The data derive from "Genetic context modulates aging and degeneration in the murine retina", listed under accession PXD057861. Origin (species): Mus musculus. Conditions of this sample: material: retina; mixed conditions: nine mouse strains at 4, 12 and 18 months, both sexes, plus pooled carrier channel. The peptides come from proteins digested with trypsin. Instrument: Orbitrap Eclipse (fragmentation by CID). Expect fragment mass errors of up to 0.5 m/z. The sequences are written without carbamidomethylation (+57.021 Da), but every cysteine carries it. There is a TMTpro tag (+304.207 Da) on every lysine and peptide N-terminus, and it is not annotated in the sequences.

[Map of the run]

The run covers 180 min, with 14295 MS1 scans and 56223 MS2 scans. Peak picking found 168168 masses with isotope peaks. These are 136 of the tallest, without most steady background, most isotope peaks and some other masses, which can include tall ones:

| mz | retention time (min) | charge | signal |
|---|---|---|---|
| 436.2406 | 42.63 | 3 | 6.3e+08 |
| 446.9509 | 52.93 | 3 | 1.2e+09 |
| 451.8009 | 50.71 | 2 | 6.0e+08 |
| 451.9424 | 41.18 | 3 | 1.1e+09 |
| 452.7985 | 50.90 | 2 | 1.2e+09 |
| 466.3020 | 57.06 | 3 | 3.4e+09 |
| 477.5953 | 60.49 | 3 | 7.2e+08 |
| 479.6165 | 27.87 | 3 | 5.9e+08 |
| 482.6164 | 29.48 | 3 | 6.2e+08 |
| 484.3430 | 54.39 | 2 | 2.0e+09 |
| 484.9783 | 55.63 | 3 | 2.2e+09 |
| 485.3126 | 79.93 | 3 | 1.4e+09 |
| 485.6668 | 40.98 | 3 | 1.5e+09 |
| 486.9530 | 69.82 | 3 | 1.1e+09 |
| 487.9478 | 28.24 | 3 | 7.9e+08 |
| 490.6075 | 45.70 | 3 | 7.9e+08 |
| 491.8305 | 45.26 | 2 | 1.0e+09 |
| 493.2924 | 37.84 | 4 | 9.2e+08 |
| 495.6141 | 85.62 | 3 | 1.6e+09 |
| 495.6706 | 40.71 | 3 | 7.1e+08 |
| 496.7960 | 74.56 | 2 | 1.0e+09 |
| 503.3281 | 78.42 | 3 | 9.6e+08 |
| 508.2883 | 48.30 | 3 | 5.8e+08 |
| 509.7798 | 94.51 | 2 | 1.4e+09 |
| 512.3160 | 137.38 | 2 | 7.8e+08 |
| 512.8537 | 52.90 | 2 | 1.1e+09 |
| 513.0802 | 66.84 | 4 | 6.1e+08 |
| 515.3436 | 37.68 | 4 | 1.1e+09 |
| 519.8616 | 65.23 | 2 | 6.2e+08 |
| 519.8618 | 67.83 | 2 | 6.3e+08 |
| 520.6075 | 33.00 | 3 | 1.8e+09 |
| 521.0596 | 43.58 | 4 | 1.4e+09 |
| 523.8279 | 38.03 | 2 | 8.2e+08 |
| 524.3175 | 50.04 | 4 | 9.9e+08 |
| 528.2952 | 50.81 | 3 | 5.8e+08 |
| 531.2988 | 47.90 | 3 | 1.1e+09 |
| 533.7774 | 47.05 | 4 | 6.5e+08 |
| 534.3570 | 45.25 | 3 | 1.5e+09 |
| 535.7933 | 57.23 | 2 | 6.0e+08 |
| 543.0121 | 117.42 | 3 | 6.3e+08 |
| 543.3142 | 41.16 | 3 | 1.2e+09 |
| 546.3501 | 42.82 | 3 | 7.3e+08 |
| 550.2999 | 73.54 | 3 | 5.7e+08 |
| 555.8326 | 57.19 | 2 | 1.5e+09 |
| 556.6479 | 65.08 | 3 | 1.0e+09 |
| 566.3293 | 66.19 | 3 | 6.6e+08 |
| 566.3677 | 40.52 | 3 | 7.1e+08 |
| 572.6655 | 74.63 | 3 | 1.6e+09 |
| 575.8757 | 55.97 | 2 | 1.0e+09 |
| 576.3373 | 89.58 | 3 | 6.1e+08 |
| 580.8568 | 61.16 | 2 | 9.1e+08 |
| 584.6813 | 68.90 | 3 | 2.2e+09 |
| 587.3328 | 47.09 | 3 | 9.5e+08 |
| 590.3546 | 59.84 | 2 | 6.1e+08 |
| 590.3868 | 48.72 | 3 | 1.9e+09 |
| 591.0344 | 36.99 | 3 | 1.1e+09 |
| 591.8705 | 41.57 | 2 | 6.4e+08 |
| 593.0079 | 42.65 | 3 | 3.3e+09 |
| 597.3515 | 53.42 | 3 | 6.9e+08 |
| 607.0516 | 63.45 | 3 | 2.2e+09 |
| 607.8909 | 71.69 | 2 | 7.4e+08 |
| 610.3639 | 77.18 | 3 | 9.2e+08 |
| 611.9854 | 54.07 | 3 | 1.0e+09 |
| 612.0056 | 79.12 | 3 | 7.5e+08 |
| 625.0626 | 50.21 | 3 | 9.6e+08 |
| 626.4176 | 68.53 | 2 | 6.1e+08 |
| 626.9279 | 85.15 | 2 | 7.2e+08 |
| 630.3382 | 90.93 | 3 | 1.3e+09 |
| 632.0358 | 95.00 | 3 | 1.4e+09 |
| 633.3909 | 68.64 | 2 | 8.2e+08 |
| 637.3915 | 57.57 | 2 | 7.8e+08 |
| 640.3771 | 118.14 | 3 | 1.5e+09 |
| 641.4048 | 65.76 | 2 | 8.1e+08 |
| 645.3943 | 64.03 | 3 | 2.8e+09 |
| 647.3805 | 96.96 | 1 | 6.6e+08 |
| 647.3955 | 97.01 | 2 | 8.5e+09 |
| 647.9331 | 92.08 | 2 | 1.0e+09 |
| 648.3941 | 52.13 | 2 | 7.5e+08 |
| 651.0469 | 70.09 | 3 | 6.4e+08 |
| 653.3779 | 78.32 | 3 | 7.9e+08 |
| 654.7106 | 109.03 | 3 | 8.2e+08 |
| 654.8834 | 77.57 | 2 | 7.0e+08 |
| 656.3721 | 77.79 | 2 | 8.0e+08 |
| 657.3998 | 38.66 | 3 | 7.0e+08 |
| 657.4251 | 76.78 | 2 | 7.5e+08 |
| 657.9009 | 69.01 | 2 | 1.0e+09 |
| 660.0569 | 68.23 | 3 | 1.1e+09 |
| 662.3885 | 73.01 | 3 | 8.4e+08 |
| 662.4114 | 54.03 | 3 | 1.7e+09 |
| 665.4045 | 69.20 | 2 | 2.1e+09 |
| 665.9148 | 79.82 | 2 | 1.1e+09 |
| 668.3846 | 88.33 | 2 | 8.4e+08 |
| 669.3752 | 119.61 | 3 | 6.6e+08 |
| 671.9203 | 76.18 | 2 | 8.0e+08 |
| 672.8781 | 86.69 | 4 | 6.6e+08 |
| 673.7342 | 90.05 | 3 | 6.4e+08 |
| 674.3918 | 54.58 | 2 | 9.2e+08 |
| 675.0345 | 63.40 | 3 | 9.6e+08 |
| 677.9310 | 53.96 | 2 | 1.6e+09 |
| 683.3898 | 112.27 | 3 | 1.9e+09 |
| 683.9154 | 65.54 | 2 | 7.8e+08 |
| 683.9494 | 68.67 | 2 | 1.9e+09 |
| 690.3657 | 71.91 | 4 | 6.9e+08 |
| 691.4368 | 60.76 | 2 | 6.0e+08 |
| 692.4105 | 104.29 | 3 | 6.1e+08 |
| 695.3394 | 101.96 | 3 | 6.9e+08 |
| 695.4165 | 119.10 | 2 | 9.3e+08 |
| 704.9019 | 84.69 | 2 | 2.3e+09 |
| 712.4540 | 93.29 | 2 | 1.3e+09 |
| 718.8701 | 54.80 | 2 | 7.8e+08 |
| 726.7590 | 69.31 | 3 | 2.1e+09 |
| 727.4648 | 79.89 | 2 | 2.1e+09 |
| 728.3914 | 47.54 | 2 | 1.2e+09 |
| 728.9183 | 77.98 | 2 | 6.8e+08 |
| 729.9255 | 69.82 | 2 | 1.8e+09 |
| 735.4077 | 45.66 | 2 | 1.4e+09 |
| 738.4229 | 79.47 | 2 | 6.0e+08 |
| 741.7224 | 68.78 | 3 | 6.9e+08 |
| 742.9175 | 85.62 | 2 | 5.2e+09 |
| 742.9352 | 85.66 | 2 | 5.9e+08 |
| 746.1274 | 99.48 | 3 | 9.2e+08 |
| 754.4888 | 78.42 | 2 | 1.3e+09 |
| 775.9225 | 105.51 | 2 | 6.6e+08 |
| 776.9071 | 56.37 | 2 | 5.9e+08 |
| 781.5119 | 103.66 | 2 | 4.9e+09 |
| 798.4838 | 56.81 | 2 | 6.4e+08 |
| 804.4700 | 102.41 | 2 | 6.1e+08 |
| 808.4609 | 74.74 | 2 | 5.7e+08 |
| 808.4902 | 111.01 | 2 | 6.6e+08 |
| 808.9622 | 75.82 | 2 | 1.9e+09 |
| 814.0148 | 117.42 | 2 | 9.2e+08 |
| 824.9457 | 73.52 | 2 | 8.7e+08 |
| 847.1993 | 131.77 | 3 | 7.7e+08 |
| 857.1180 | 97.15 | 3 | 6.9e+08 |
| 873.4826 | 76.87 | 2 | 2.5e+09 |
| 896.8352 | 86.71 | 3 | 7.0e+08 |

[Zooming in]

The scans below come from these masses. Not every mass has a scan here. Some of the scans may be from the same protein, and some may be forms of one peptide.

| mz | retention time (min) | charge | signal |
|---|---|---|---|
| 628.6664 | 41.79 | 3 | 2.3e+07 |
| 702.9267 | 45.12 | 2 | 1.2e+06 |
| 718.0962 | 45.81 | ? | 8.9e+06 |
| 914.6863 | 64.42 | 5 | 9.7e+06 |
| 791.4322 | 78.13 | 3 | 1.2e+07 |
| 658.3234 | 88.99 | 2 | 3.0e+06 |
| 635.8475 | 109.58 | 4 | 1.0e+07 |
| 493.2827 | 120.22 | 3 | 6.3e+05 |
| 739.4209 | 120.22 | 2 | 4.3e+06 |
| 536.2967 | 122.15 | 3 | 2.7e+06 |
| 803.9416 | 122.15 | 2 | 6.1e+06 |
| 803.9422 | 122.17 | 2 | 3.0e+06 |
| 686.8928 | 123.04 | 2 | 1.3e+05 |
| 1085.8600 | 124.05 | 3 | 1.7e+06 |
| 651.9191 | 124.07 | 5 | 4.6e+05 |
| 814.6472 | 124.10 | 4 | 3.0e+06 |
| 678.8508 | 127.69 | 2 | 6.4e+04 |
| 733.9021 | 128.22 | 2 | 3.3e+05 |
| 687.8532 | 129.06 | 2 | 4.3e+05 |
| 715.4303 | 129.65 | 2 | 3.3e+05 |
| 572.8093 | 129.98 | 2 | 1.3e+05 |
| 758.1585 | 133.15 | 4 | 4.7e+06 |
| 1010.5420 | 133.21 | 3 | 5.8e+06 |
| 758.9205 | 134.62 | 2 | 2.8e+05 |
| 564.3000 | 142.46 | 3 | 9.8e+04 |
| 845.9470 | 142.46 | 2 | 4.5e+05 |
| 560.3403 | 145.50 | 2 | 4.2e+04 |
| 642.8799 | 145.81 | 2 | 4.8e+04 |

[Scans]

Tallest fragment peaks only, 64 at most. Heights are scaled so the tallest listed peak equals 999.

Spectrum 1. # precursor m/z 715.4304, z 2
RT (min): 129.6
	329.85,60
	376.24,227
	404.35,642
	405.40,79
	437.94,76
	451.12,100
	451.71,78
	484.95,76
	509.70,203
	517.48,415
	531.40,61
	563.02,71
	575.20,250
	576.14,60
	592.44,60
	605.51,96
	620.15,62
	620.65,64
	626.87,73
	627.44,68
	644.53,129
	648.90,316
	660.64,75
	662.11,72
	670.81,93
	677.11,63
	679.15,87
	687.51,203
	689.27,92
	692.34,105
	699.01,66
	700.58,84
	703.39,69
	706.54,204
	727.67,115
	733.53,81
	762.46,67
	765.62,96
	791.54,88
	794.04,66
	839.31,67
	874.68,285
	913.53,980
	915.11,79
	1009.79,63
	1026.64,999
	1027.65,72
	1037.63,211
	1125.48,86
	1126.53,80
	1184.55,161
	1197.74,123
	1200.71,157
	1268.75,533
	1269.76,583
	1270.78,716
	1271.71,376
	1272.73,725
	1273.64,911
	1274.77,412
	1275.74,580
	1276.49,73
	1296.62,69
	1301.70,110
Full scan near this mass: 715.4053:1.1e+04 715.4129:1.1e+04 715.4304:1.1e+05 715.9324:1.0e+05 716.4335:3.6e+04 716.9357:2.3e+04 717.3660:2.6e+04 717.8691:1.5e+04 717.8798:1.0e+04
Candidate sequences:
#1 VLPIFYFAR (prob. 98%)
Peak assignments: [(1026.64, "y8"), (913.53, "y7"), (404.35, "b1"), (517.48, "b2"), (874.68, "b5"), (376.24, "y3-NH3 or a1"), (1037.63, "b6"), (706.54, "precursor-H2O 2+"), (727.67, "b4"), (405.40, "b1 isotope"), (1027.65, "y8 isotope"), (703.39, "y5")]

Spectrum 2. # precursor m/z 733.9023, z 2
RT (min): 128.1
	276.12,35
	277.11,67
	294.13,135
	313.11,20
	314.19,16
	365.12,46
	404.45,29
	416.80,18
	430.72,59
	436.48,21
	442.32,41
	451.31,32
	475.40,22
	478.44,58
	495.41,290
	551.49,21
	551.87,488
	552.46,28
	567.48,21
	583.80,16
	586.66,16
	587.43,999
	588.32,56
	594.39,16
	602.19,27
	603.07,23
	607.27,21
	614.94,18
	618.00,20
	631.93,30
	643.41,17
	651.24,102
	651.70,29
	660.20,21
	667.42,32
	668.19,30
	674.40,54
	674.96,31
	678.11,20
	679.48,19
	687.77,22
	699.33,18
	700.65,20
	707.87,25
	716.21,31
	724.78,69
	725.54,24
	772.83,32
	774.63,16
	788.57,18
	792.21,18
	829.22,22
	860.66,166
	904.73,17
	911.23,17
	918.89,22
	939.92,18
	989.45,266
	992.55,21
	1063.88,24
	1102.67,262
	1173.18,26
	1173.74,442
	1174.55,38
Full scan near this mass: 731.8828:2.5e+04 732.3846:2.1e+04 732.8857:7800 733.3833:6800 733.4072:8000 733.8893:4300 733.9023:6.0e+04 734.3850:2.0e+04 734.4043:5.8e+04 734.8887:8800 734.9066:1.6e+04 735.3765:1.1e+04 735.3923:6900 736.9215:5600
Candidate sequences:
#1 VAQAWELAQF (prob. 99%)
Peak assignments: [(1173.74, "b8"), (989.45, "b6"), (1102.67, "b7"), (860.66, "b5"), (294.13, "y2"), (277.11, "y2-NH3"), (478.44, "y4"), (674.40, "b4"), (365.12, "y3"), (1174.55, "b8 isotope"), (276.12, "y2-H2O"), (404.45, "b1"), (475.40, "b2"), (607.27, "y5"), (992.55, "y8")]

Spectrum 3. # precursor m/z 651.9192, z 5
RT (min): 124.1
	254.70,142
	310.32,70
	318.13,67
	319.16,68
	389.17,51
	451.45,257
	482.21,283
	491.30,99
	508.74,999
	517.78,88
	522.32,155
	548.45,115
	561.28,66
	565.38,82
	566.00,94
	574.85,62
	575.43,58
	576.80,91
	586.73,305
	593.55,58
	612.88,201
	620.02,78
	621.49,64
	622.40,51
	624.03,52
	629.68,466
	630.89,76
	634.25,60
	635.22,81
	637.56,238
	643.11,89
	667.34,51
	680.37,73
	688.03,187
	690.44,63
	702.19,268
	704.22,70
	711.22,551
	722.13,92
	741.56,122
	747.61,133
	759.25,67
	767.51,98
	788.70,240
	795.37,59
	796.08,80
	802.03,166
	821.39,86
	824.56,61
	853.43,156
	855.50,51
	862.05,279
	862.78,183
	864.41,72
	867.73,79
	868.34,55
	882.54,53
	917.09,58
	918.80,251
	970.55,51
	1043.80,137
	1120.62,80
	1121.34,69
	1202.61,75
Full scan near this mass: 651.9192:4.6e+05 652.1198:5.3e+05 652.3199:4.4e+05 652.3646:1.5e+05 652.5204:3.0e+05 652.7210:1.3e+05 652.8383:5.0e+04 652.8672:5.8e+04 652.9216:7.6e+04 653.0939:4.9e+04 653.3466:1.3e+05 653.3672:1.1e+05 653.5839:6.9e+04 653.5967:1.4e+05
Candidate sequences:
#1 NESCSVNYTTDFIYQLYSEEGK (prob. 99%)
Peak assignments: [(711.22, "y9 2+"), (629.68, "y8 2+"), (862.05, "b12 2+"), (451.45, "y1"), (918.80, "b13 2+"), (788.70, "b11 2+"), (637.56, "y3"), (548.45, "b2"), (767.51, "a4 or y10 2+"), (565.38, "y7 2+"), (1120.62, "b16 2+"), (864.41, "b5-H2O"), (795.37, "b4"), (882.54, "b5")]

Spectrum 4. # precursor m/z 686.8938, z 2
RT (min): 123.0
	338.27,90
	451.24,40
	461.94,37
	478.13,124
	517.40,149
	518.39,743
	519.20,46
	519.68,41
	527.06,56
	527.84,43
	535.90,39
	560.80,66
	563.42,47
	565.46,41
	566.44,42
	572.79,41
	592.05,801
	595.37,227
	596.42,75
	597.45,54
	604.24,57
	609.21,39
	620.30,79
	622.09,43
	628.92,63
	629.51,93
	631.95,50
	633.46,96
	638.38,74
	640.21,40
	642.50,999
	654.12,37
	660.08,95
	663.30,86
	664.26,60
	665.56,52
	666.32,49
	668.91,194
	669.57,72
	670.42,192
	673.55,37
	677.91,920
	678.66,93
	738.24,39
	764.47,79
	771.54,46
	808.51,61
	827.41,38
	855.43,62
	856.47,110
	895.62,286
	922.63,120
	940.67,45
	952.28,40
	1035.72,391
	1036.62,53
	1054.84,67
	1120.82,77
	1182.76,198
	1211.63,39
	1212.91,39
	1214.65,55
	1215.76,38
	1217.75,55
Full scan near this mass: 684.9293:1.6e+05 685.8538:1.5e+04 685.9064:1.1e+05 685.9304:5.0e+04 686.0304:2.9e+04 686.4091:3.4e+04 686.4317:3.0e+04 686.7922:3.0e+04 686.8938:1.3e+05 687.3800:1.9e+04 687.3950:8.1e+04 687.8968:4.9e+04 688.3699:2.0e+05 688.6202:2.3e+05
Candidate sequences:
#1 LVYQNIFTA (prob. 99%)
Peak assignments: [(677.91, "precursor-H2O 2+"), (1035.72, "b6"), (1182.76, "b7"), (517.40, "b2"), (922.63, "b5"), (856.47, "y7"), (338.27, "y3"), (808.51, "b4"), (1036.62, "b6 isotope"), (565.46, "y5"), (451.24, "y4")]

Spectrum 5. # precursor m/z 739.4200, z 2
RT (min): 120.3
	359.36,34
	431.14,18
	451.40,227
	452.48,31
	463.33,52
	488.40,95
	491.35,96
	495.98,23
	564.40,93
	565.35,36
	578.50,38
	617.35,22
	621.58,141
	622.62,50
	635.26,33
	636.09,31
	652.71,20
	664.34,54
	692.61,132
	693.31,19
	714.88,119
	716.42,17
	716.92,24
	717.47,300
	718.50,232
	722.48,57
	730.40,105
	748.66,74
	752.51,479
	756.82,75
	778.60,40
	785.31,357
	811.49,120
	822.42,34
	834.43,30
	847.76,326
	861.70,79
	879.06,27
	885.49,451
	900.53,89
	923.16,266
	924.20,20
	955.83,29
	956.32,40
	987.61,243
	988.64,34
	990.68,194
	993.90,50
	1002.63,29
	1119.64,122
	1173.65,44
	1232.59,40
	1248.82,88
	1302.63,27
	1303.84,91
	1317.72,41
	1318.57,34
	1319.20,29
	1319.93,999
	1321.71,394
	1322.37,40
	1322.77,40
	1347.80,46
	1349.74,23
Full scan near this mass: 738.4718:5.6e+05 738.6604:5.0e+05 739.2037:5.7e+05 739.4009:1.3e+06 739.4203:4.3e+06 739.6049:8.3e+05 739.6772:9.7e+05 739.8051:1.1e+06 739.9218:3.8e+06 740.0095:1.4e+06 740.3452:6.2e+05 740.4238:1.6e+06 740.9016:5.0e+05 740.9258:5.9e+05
Candidate sequences:
#1 WSGLLEELAR (prob. 90%)
Peak assignments: [(987.61, "y9"), (990.68, "b6"), (1119.64, "b7"), (491.35, "b1"), (488.40, "y4"), (1303.84, "b9"), (900.53, "y8"), (861.70, "b5"), (748.66, "b4"), (463.33, "a1"), (1232.59, "b8"), (578.50, "b2"), (359.36, "y3"), (988.64, "y9 isotope"), (635.26, "b3")]

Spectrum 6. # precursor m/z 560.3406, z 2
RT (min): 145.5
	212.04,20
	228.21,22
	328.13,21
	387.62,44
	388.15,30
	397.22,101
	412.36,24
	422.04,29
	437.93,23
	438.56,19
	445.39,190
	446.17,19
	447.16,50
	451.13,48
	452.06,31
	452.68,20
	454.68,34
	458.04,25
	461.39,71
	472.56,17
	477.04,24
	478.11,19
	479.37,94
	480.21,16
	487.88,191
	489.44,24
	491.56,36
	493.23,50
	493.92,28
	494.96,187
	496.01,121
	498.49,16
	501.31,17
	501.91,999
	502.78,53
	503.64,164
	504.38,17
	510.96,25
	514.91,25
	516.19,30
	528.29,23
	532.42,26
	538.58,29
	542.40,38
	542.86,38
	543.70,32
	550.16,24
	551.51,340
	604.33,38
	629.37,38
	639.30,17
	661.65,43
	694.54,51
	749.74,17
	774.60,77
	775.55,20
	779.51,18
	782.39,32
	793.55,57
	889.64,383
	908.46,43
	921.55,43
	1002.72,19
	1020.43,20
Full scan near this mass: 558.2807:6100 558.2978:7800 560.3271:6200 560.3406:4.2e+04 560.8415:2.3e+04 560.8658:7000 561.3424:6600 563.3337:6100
Candidate sequences:
#1 WIGLDLV (prob. 99%)
Peak assignments: [(889.64, "b5"), (551.51, "precursor-H2O 2+"), (774.60, "b4"), (661.65, "b3"), (629.37, "y6"), (491.56, "b1"), (775.55, "b4 isotope"), (1002.72, "b6")]

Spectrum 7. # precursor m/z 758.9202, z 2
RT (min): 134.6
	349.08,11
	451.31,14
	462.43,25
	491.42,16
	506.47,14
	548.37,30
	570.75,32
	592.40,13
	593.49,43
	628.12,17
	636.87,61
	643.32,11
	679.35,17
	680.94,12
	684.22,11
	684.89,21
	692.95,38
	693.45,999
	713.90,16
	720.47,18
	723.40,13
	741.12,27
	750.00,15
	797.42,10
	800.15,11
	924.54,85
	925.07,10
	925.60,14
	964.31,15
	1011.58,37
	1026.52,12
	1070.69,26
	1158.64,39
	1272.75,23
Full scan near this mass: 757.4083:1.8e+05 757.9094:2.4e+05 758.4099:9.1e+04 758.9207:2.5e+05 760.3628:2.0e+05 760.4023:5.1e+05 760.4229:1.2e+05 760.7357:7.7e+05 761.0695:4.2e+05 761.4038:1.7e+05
Candidate sequences:
#1 SVTQGFSFNIL (prob. 90%)
Peak assignments: [(924.54, "b6"), (593.49, "y5"), (1158.64, "b8"), (1011.58, "b7"), (1272.75, "b9"), (491.42, "b2")]

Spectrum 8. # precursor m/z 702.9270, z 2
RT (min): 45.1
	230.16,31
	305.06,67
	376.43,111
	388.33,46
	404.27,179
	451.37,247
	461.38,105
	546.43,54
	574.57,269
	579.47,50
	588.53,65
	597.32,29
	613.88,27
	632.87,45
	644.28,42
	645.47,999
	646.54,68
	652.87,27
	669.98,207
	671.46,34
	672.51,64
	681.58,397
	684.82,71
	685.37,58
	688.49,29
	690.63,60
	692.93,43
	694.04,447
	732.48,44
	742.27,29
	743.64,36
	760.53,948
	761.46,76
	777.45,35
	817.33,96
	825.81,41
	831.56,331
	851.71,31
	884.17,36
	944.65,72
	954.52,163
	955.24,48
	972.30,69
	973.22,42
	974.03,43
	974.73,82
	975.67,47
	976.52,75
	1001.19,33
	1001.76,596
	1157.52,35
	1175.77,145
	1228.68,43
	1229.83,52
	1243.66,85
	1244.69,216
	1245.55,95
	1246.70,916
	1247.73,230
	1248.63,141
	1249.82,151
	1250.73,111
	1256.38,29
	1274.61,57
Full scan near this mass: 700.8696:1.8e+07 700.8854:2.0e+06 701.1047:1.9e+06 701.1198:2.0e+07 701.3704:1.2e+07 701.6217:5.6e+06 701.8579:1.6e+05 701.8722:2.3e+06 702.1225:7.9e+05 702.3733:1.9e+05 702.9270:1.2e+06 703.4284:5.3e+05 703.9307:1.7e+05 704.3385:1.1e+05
Candidate sequences:
#1 VGIADGHK (prob. 99%)
Peak assignments: [(645.47, "y3 or b4"), (760.53, "y4"), (1001.76, "y7"), (694.04, "precursor-H2O 2+"), (831.56, "y5"), (574.57, "b3"), (451.37, "y1"), (404.27, "b1"), (954.52, "b7"), (376.43, "a1"), (461.38, "b2"), (761.46, "y4 isotope"), (944.65, "y6"), (588.53, "y2"), (546.43, "a3"), (732.48, "a5")]

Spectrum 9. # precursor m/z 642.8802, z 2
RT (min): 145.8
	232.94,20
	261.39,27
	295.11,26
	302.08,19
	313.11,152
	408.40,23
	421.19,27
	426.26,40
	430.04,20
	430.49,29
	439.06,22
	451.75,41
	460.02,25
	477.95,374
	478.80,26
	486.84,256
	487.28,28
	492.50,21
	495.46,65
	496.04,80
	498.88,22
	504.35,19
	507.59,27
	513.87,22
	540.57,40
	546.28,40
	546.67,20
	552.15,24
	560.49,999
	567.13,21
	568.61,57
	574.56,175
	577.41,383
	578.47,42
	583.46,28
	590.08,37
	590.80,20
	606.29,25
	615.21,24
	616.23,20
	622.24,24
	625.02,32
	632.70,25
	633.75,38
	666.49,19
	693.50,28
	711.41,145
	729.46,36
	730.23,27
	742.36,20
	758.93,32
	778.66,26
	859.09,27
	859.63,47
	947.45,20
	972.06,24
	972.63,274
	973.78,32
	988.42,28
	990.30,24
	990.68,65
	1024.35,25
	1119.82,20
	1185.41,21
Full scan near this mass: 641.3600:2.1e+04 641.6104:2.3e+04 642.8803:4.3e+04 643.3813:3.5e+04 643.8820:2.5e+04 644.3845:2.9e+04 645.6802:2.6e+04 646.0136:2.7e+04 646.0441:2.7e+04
Candidate sequences:
#1 GVIPSTLFF (prob. 99%)
Peak assignments: [(972.63, "b7"), (574.56, "b3"), (313.11, "y2"), (711.41, "y6"), (859.63, "b6"), (426.26, "y3"), (546.28, "a3"), (973.78, "b7 isotope"), (693.50, "y6-H2O"), (295.11, "y2-H2O"), (1119.82, "b8")]

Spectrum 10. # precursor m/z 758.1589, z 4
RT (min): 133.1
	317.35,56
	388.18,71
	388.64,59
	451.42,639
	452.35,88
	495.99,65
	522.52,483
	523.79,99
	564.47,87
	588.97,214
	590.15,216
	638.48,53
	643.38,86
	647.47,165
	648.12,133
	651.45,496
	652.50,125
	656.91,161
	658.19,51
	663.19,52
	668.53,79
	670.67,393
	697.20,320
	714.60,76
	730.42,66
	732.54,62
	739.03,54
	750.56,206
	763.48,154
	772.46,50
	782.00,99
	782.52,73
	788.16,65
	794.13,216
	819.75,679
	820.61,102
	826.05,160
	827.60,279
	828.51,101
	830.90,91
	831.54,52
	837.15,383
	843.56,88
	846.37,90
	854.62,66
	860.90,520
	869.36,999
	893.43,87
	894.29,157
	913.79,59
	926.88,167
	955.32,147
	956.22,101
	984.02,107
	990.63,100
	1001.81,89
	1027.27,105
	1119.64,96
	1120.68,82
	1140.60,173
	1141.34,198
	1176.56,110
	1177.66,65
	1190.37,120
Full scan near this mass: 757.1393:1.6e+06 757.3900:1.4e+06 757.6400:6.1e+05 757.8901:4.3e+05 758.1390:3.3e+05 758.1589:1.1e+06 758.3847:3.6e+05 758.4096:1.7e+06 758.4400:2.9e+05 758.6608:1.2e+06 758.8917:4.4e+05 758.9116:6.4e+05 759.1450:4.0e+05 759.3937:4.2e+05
Candidate sequences:
#1 VYFIYEGYQGLVDGGSNIVEAK (prob. 99%)
Peak assignments: [(869.36, "b12 2+"), (819.75, "b11 2+"), (451.42, "y1"), (651.45, "y3"), (522.52, "y2"), (670.67, "b8 2+"), (697.20, "y11 2+"), (827.60, "b4"), (590.15, "y9 2+"), (750.56, "y4"), (1140.60, "b18 2+"), (647.47, "y10 2+"), (955.32, "b14 2+"), (652.50, "y3 isotope"), (1190.37, "b19 2+"), (1176.56, "b7"), (1027.27, "b16 2+"), (828.51, "b4 isotope"), (990.63, "b5"), (782.00, "y13 2+"), (1119.64, "b6"), (846.37, "y14 2+"), (452.35, "y1 isotope"), (1120.68, "b6 isotope"), (714.60, "b3"), (1177.66, "b7 isotope"), (732.54, "y4-H2O")]

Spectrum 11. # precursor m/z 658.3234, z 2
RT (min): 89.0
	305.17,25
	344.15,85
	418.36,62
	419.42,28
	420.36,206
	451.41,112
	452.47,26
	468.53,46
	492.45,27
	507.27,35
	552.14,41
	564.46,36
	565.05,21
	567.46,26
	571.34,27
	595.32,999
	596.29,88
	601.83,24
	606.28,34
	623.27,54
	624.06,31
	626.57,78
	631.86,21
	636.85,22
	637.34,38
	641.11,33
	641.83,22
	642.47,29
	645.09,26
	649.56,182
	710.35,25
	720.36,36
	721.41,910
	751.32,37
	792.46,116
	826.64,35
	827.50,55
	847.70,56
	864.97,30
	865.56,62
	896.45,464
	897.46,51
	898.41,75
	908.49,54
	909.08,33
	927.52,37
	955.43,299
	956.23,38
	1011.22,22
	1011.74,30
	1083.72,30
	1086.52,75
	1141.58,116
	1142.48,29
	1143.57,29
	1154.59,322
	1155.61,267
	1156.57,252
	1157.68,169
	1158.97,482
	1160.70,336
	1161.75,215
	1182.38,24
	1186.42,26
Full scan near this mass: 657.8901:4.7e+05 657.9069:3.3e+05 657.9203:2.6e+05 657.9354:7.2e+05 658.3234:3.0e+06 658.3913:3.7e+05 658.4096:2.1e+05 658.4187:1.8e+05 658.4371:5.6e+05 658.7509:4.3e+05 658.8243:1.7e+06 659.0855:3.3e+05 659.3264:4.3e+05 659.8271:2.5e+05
Candidate sequences:
#1 DWDAYWR (prob. 99%)
Peak assignments: [(595.32, "y4"), (721.41, "b3"), (896.45, "y6"), (955.43, "b5"), (420.36, "b1"), (649.56, "precursor-H2O 2+"), (792.46, "b4"), (1141.58, "b6"), (596.29, "y4 isotope"), (344.15, "y2-NH3"), (897.46, "y6 isotope"), (927.52, "a5"), (507.27, "y3-NH3"), (606.28, "b2"), (1142.48, "b6 isotope"), (710.35, "y5")]

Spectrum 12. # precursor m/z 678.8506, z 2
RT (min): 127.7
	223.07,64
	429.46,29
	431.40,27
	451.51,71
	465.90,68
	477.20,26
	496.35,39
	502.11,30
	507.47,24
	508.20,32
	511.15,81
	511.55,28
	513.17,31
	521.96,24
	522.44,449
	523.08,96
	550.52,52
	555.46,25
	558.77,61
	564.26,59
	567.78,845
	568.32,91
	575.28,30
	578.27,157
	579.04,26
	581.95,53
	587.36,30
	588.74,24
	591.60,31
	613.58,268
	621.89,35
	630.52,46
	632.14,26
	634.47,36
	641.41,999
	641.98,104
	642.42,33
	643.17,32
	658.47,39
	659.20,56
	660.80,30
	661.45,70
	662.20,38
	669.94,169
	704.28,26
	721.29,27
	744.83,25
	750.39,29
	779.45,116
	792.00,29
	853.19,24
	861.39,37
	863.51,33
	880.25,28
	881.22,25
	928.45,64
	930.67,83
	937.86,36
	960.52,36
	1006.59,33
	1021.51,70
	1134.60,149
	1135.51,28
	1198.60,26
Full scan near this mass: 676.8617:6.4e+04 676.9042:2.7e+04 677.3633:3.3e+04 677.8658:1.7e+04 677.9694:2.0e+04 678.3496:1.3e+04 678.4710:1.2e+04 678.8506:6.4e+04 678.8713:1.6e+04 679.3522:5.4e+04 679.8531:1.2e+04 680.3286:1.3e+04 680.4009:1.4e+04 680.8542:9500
Candidate sequences:
#1 TATPWCIFG (prob. 90%)
Peak assignments: [(669.94, "precursor-H2O 2+"), (578.27, "b3"), (1134.60, "b7"), (779.45, "y6"), (1021.51, "b6"), (223.07, "y2"), (496.35, "y4"), (861.39, "b5"), (1135.51, "b7 isotope")]

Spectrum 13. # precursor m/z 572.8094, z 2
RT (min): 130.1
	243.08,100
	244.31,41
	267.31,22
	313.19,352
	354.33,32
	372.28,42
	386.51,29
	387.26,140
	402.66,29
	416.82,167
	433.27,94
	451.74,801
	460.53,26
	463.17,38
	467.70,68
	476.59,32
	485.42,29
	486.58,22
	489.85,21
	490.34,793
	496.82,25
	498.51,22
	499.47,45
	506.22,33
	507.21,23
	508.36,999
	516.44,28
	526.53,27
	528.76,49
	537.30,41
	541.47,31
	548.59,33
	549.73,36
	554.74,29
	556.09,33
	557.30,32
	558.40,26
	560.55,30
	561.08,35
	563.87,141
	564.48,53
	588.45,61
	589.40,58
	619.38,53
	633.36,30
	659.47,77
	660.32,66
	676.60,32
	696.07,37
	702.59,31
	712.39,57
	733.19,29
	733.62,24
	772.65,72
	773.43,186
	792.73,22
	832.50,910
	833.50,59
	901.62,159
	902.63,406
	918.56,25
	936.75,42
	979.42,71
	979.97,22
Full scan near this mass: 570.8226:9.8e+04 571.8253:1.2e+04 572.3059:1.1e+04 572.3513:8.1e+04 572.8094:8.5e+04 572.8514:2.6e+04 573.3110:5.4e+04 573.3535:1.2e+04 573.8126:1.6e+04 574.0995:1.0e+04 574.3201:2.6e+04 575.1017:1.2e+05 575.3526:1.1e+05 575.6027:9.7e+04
Candidate sequences:
#1 QWGGVFF (prob. 98%)
Peak assignments: [(832.50, "b5"), (313.19, "y2"), (563.87, "precursor-H2O 2+"), (433.27, "b1"), (659.47, "b3-NH3"), (833.50, "b5 isotope"), (712.39, "y6"), (619.38, "b2")]

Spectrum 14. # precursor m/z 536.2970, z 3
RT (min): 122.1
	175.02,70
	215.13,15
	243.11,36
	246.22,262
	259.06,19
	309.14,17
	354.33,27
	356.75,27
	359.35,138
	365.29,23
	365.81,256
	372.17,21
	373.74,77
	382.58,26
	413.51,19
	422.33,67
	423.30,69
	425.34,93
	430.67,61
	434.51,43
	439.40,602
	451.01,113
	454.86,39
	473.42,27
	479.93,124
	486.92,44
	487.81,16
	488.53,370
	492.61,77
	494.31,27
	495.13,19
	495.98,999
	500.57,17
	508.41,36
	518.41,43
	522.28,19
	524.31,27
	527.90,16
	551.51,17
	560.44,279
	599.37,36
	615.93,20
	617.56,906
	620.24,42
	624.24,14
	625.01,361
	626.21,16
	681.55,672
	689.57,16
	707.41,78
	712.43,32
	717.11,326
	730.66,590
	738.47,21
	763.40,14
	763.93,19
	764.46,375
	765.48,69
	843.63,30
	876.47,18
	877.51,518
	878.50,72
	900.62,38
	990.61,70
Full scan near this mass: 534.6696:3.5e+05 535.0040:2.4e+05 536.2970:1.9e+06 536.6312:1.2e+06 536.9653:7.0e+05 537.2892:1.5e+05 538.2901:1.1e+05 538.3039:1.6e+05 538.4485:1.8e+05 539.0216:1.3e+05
Against scan 5, this peptide measures about 129.04 Da heavier. Recurring here: scan 5's y3, y4 and y8. Moved by the same mass: that scan's b2 to 707.41 (b3 here), b3 to 764.46 (b4 here), b4 to 877.51 (b5 here), b5 to 990.61 (b6 here).
Candidate sequences:
#1 EWSGLLEELAR (prob. 99%)
Peak assignments: [(495.98, "b6 2+"), (617.56, "y5"), (681.55, "b9 2+"), (439.40, "b5 2+"), (730.66, "y6"), (877.51, "b5"), (764.46, "b4"), (488.53, "y4"), (625.01, "b8 2+"), (717.11, "b10 2+"), (560.44, "b7 2+"), (246.22, "y2"), (365.81, "y6 2+"), (359.35, "y3"), (451.01, "y8 2+"), (707.41, "b3"), (878.50, "b5 isotope"), (990.61, "b6"), (765.48, "b4 isotope"), (422.33, "y7 2+"), (486.92, "b6-H2O 2+"), (900.62, "y8"), (599.37, "y5-H2O"), (712.43, "y6-H2O"), (843.63, "y7"), (494.31, "y9 2+"), (615.93, "b8-H2O 2+")]

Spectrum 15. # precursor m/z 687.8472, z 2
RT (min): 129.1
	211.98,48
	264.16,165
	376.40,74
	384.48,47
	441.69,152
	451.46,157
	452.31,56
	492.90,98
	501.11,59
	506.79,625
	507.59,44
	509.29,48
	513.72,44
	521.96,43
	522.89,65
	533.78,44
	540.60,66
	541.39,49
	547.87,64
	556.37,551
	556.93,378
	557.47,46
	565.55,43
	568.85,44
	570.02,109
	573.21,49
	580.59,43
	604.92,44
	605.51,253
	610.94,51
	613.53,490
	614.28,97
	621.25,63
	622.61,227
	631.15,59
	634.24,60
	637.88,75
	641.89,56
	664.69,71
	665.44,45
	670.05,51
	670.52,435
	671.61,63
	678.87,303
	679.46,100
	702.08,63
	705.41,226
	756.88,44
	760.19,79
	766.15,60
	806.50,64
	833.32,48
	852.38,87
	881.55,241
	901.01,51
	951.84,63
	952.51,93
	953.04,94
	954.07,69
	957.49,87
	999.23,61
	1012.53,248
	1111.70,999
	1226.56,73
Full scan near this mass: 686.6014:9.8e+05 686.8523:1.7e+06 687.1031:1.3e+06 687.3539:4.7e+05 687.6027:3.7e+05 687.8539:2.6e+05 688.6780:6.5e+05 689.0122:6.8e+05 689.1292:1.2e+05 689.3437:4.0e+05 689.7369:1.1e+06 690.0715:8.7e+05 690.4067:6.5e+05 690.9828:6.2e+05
Candidate sequences:
#1 AFFPNMVNM (prob. 99%)
Peak assignments: [(1111.70, "b7"), (670.52, "b3"), (678.87, "precursor-H2O 2+"), (1012.53, "b6"), (881.55, "b5"), (705.41, "y6"), (264.16, "y2"), (852.38, "y7"), (376.40, "b1"), (671.61, "b3 isotope")]

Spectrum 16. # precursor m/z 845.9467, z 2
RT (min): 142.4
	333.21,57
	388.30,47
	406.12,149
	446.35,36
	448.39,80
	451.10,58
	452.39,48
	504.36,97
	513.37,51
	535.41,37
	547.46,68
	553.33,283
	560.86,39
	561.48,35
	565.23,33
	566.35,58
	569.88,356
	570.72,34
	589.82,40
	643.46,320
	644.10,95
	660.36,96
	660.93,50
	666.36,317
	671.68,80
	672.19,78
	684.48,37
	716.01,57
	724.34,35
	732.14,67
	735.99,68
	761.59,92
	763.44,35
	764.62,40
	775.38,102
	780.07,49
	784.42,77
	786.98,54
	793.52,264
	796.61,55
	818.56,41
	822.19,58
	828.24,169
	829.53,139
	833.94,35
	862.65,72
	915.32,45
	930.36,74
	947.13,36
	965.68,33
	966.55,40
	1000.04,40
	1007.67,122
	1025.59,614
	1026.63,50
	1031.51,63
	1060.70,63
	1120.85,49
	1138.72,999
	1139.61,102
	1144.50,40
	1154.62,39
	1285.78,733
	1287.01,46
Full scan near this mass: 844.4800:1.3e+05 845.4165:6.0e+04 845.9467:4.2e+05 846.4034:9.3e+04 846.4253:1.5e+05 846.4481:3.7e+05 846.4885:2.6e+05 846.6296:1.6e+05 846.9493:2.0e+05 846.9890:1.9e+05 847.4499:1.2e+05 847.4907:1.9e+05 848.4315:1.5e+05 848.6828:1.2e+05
Candidate sequences:
#1 LELTTYLFGQDS (prob. 99%)
Peak assignments: [(1138.72, "b7"), (1285.78, "b8"), (1025.59, "b6"), (666.36, "y6"), (553.33, "y5"), (406.12, "y4"), (829.53, "y7"), (1007.67, "b6-H2O"), (1139.61, "b7 isotope"), (660.36, "b3"), (761.59, "b4"), (930.36, "y8"), (862.65, "b5"), (547.46, "b2"), (1031.51, "y9"), (1026.63, "b6 isotope"), (1120.85, "b7-H2O"), (1144.50, "y10")]

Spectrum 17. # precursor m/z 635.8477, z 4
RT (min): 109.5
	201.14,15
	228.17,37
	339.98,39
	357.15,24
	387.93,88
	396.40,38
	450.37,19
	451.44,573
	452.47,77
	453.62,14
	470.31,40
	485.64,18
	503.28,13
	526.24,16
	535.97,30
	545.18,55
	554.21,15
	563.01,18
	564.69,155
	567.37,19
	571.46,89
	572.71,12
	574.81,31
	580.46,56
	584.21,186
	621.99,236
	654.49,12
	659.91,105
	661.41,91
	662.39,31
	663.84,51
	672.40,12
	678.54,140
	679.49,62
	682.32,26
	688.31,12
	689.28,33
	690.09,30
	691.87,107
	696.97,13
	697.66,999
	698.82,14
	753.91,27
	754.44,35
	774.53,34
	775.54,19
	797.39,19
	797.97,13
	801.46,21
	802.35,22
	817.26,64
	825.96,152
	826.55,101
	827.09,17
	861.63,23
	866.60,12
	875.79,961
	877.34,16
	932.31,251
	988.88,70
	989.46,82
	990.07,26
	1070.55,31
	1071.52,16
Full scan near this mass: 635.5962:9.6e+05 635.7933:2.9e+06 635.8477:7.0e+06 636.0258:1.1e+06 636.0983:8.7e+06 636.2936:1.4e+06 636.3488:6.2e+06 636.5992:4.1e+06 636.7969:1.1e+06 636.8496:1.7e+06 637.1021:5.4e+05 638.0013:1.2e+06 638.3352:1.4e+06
Candidate sequences: no confident match

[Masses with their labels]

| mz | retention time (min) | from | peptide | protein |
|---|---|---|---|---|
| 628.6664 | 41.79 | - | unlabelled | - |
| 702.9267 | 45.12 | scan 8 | VGIADGHK | Pfkp |
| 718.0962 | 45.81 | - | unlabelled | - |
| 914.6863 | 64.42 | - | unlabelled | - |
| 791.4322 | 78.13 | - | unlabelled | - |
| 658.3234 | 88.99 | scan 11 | DWDAYWR | Dnajc9 |
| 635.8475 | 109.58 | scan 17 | unlabelled | - |
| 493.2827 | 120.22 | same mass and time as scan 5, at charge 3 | WSGLLEELAR | Pfkp |
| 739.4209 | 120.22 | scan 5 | WSGLLEELAR | Pfkp |
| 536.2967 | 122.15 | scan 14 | EWSGLLEELAR | Pfkp |
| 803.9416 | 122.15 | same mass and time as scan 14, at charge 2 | EWSGLLEELAR | Pfkp |
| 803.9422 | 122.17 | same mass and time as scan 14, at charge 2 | EWSGLLEELAR | Pfkp |
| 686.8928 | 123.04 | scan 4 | LVYQNIFTA | Gnaq (or a close relative) |
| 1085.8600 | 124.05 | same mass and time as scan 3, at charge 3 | NESCSVNYTTDFIYQLYSEEGK | Pfkp |
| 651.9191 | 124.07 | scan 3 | NESCSVNYTTDFIYQLYSEEGK | Pfkp |
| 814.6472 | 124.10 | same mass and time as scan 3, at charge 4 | NESCSVNYTTDFIYQLYSEEGK | Pfkp |
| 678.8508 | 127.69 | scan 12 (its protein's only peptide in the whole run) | TATPWCIFG | B4galt7 (rests on one peptide) |
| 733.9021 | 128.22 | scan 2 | VAQAWELAQF | Smpd2 |
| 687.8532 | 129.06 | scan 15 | AFFPNMVNM | Padi2 (or a close relative) |
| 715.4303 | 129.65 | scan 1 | VLPIFYFAR | Usp19 |
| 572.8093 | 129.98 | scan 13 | QWGGVFF | Usp19 |
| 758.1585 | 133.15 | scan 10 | VYFIYEGYQGLVDGGSNIVEAK | Pfkp |
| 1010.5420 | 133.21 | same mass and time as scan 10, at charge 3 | VYFIYEGYQGLVDGGSNIVEAK | Pfkp |
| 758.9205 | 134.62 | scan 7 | SVTQGFSFNIL | Septin8 |
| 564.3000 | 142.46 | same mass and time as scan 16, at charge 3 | LELTTYLFGQDS | Sigmar1 |
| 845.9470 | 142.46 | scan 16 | LELTTYLFGQDS | Sigmar1 |
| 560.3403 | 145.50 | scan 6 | WIGLDLV | Tcp1 |
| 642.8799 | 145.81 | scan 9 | GVIPSTLFF | Sigmar1 |

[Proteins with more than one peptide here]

- Scans 1 and 13: 2 peptides of Ubiquitin carboxyl-terminal hydrolase 19 (Usp19, Q3UJD6). These scans cover residues 99-105 and 724-732 of its 1360 residues.
- Scans 3, 5, 8, 10 and 14: 5 peptides of ATP-dependent 6-phosphofructokinase, platelet type (Pfkp, Q9WUA3). These scans cover residues 56-77, 139-149, 434-441 and 637-658 of its 784 residues.
- Scans 9 and 16: 2 peptides of Sigma non-opioid intracellular receptor 1 (Sigmar1, O55242). These scans cover residues 176-184 and 212-223 of its 223 residues.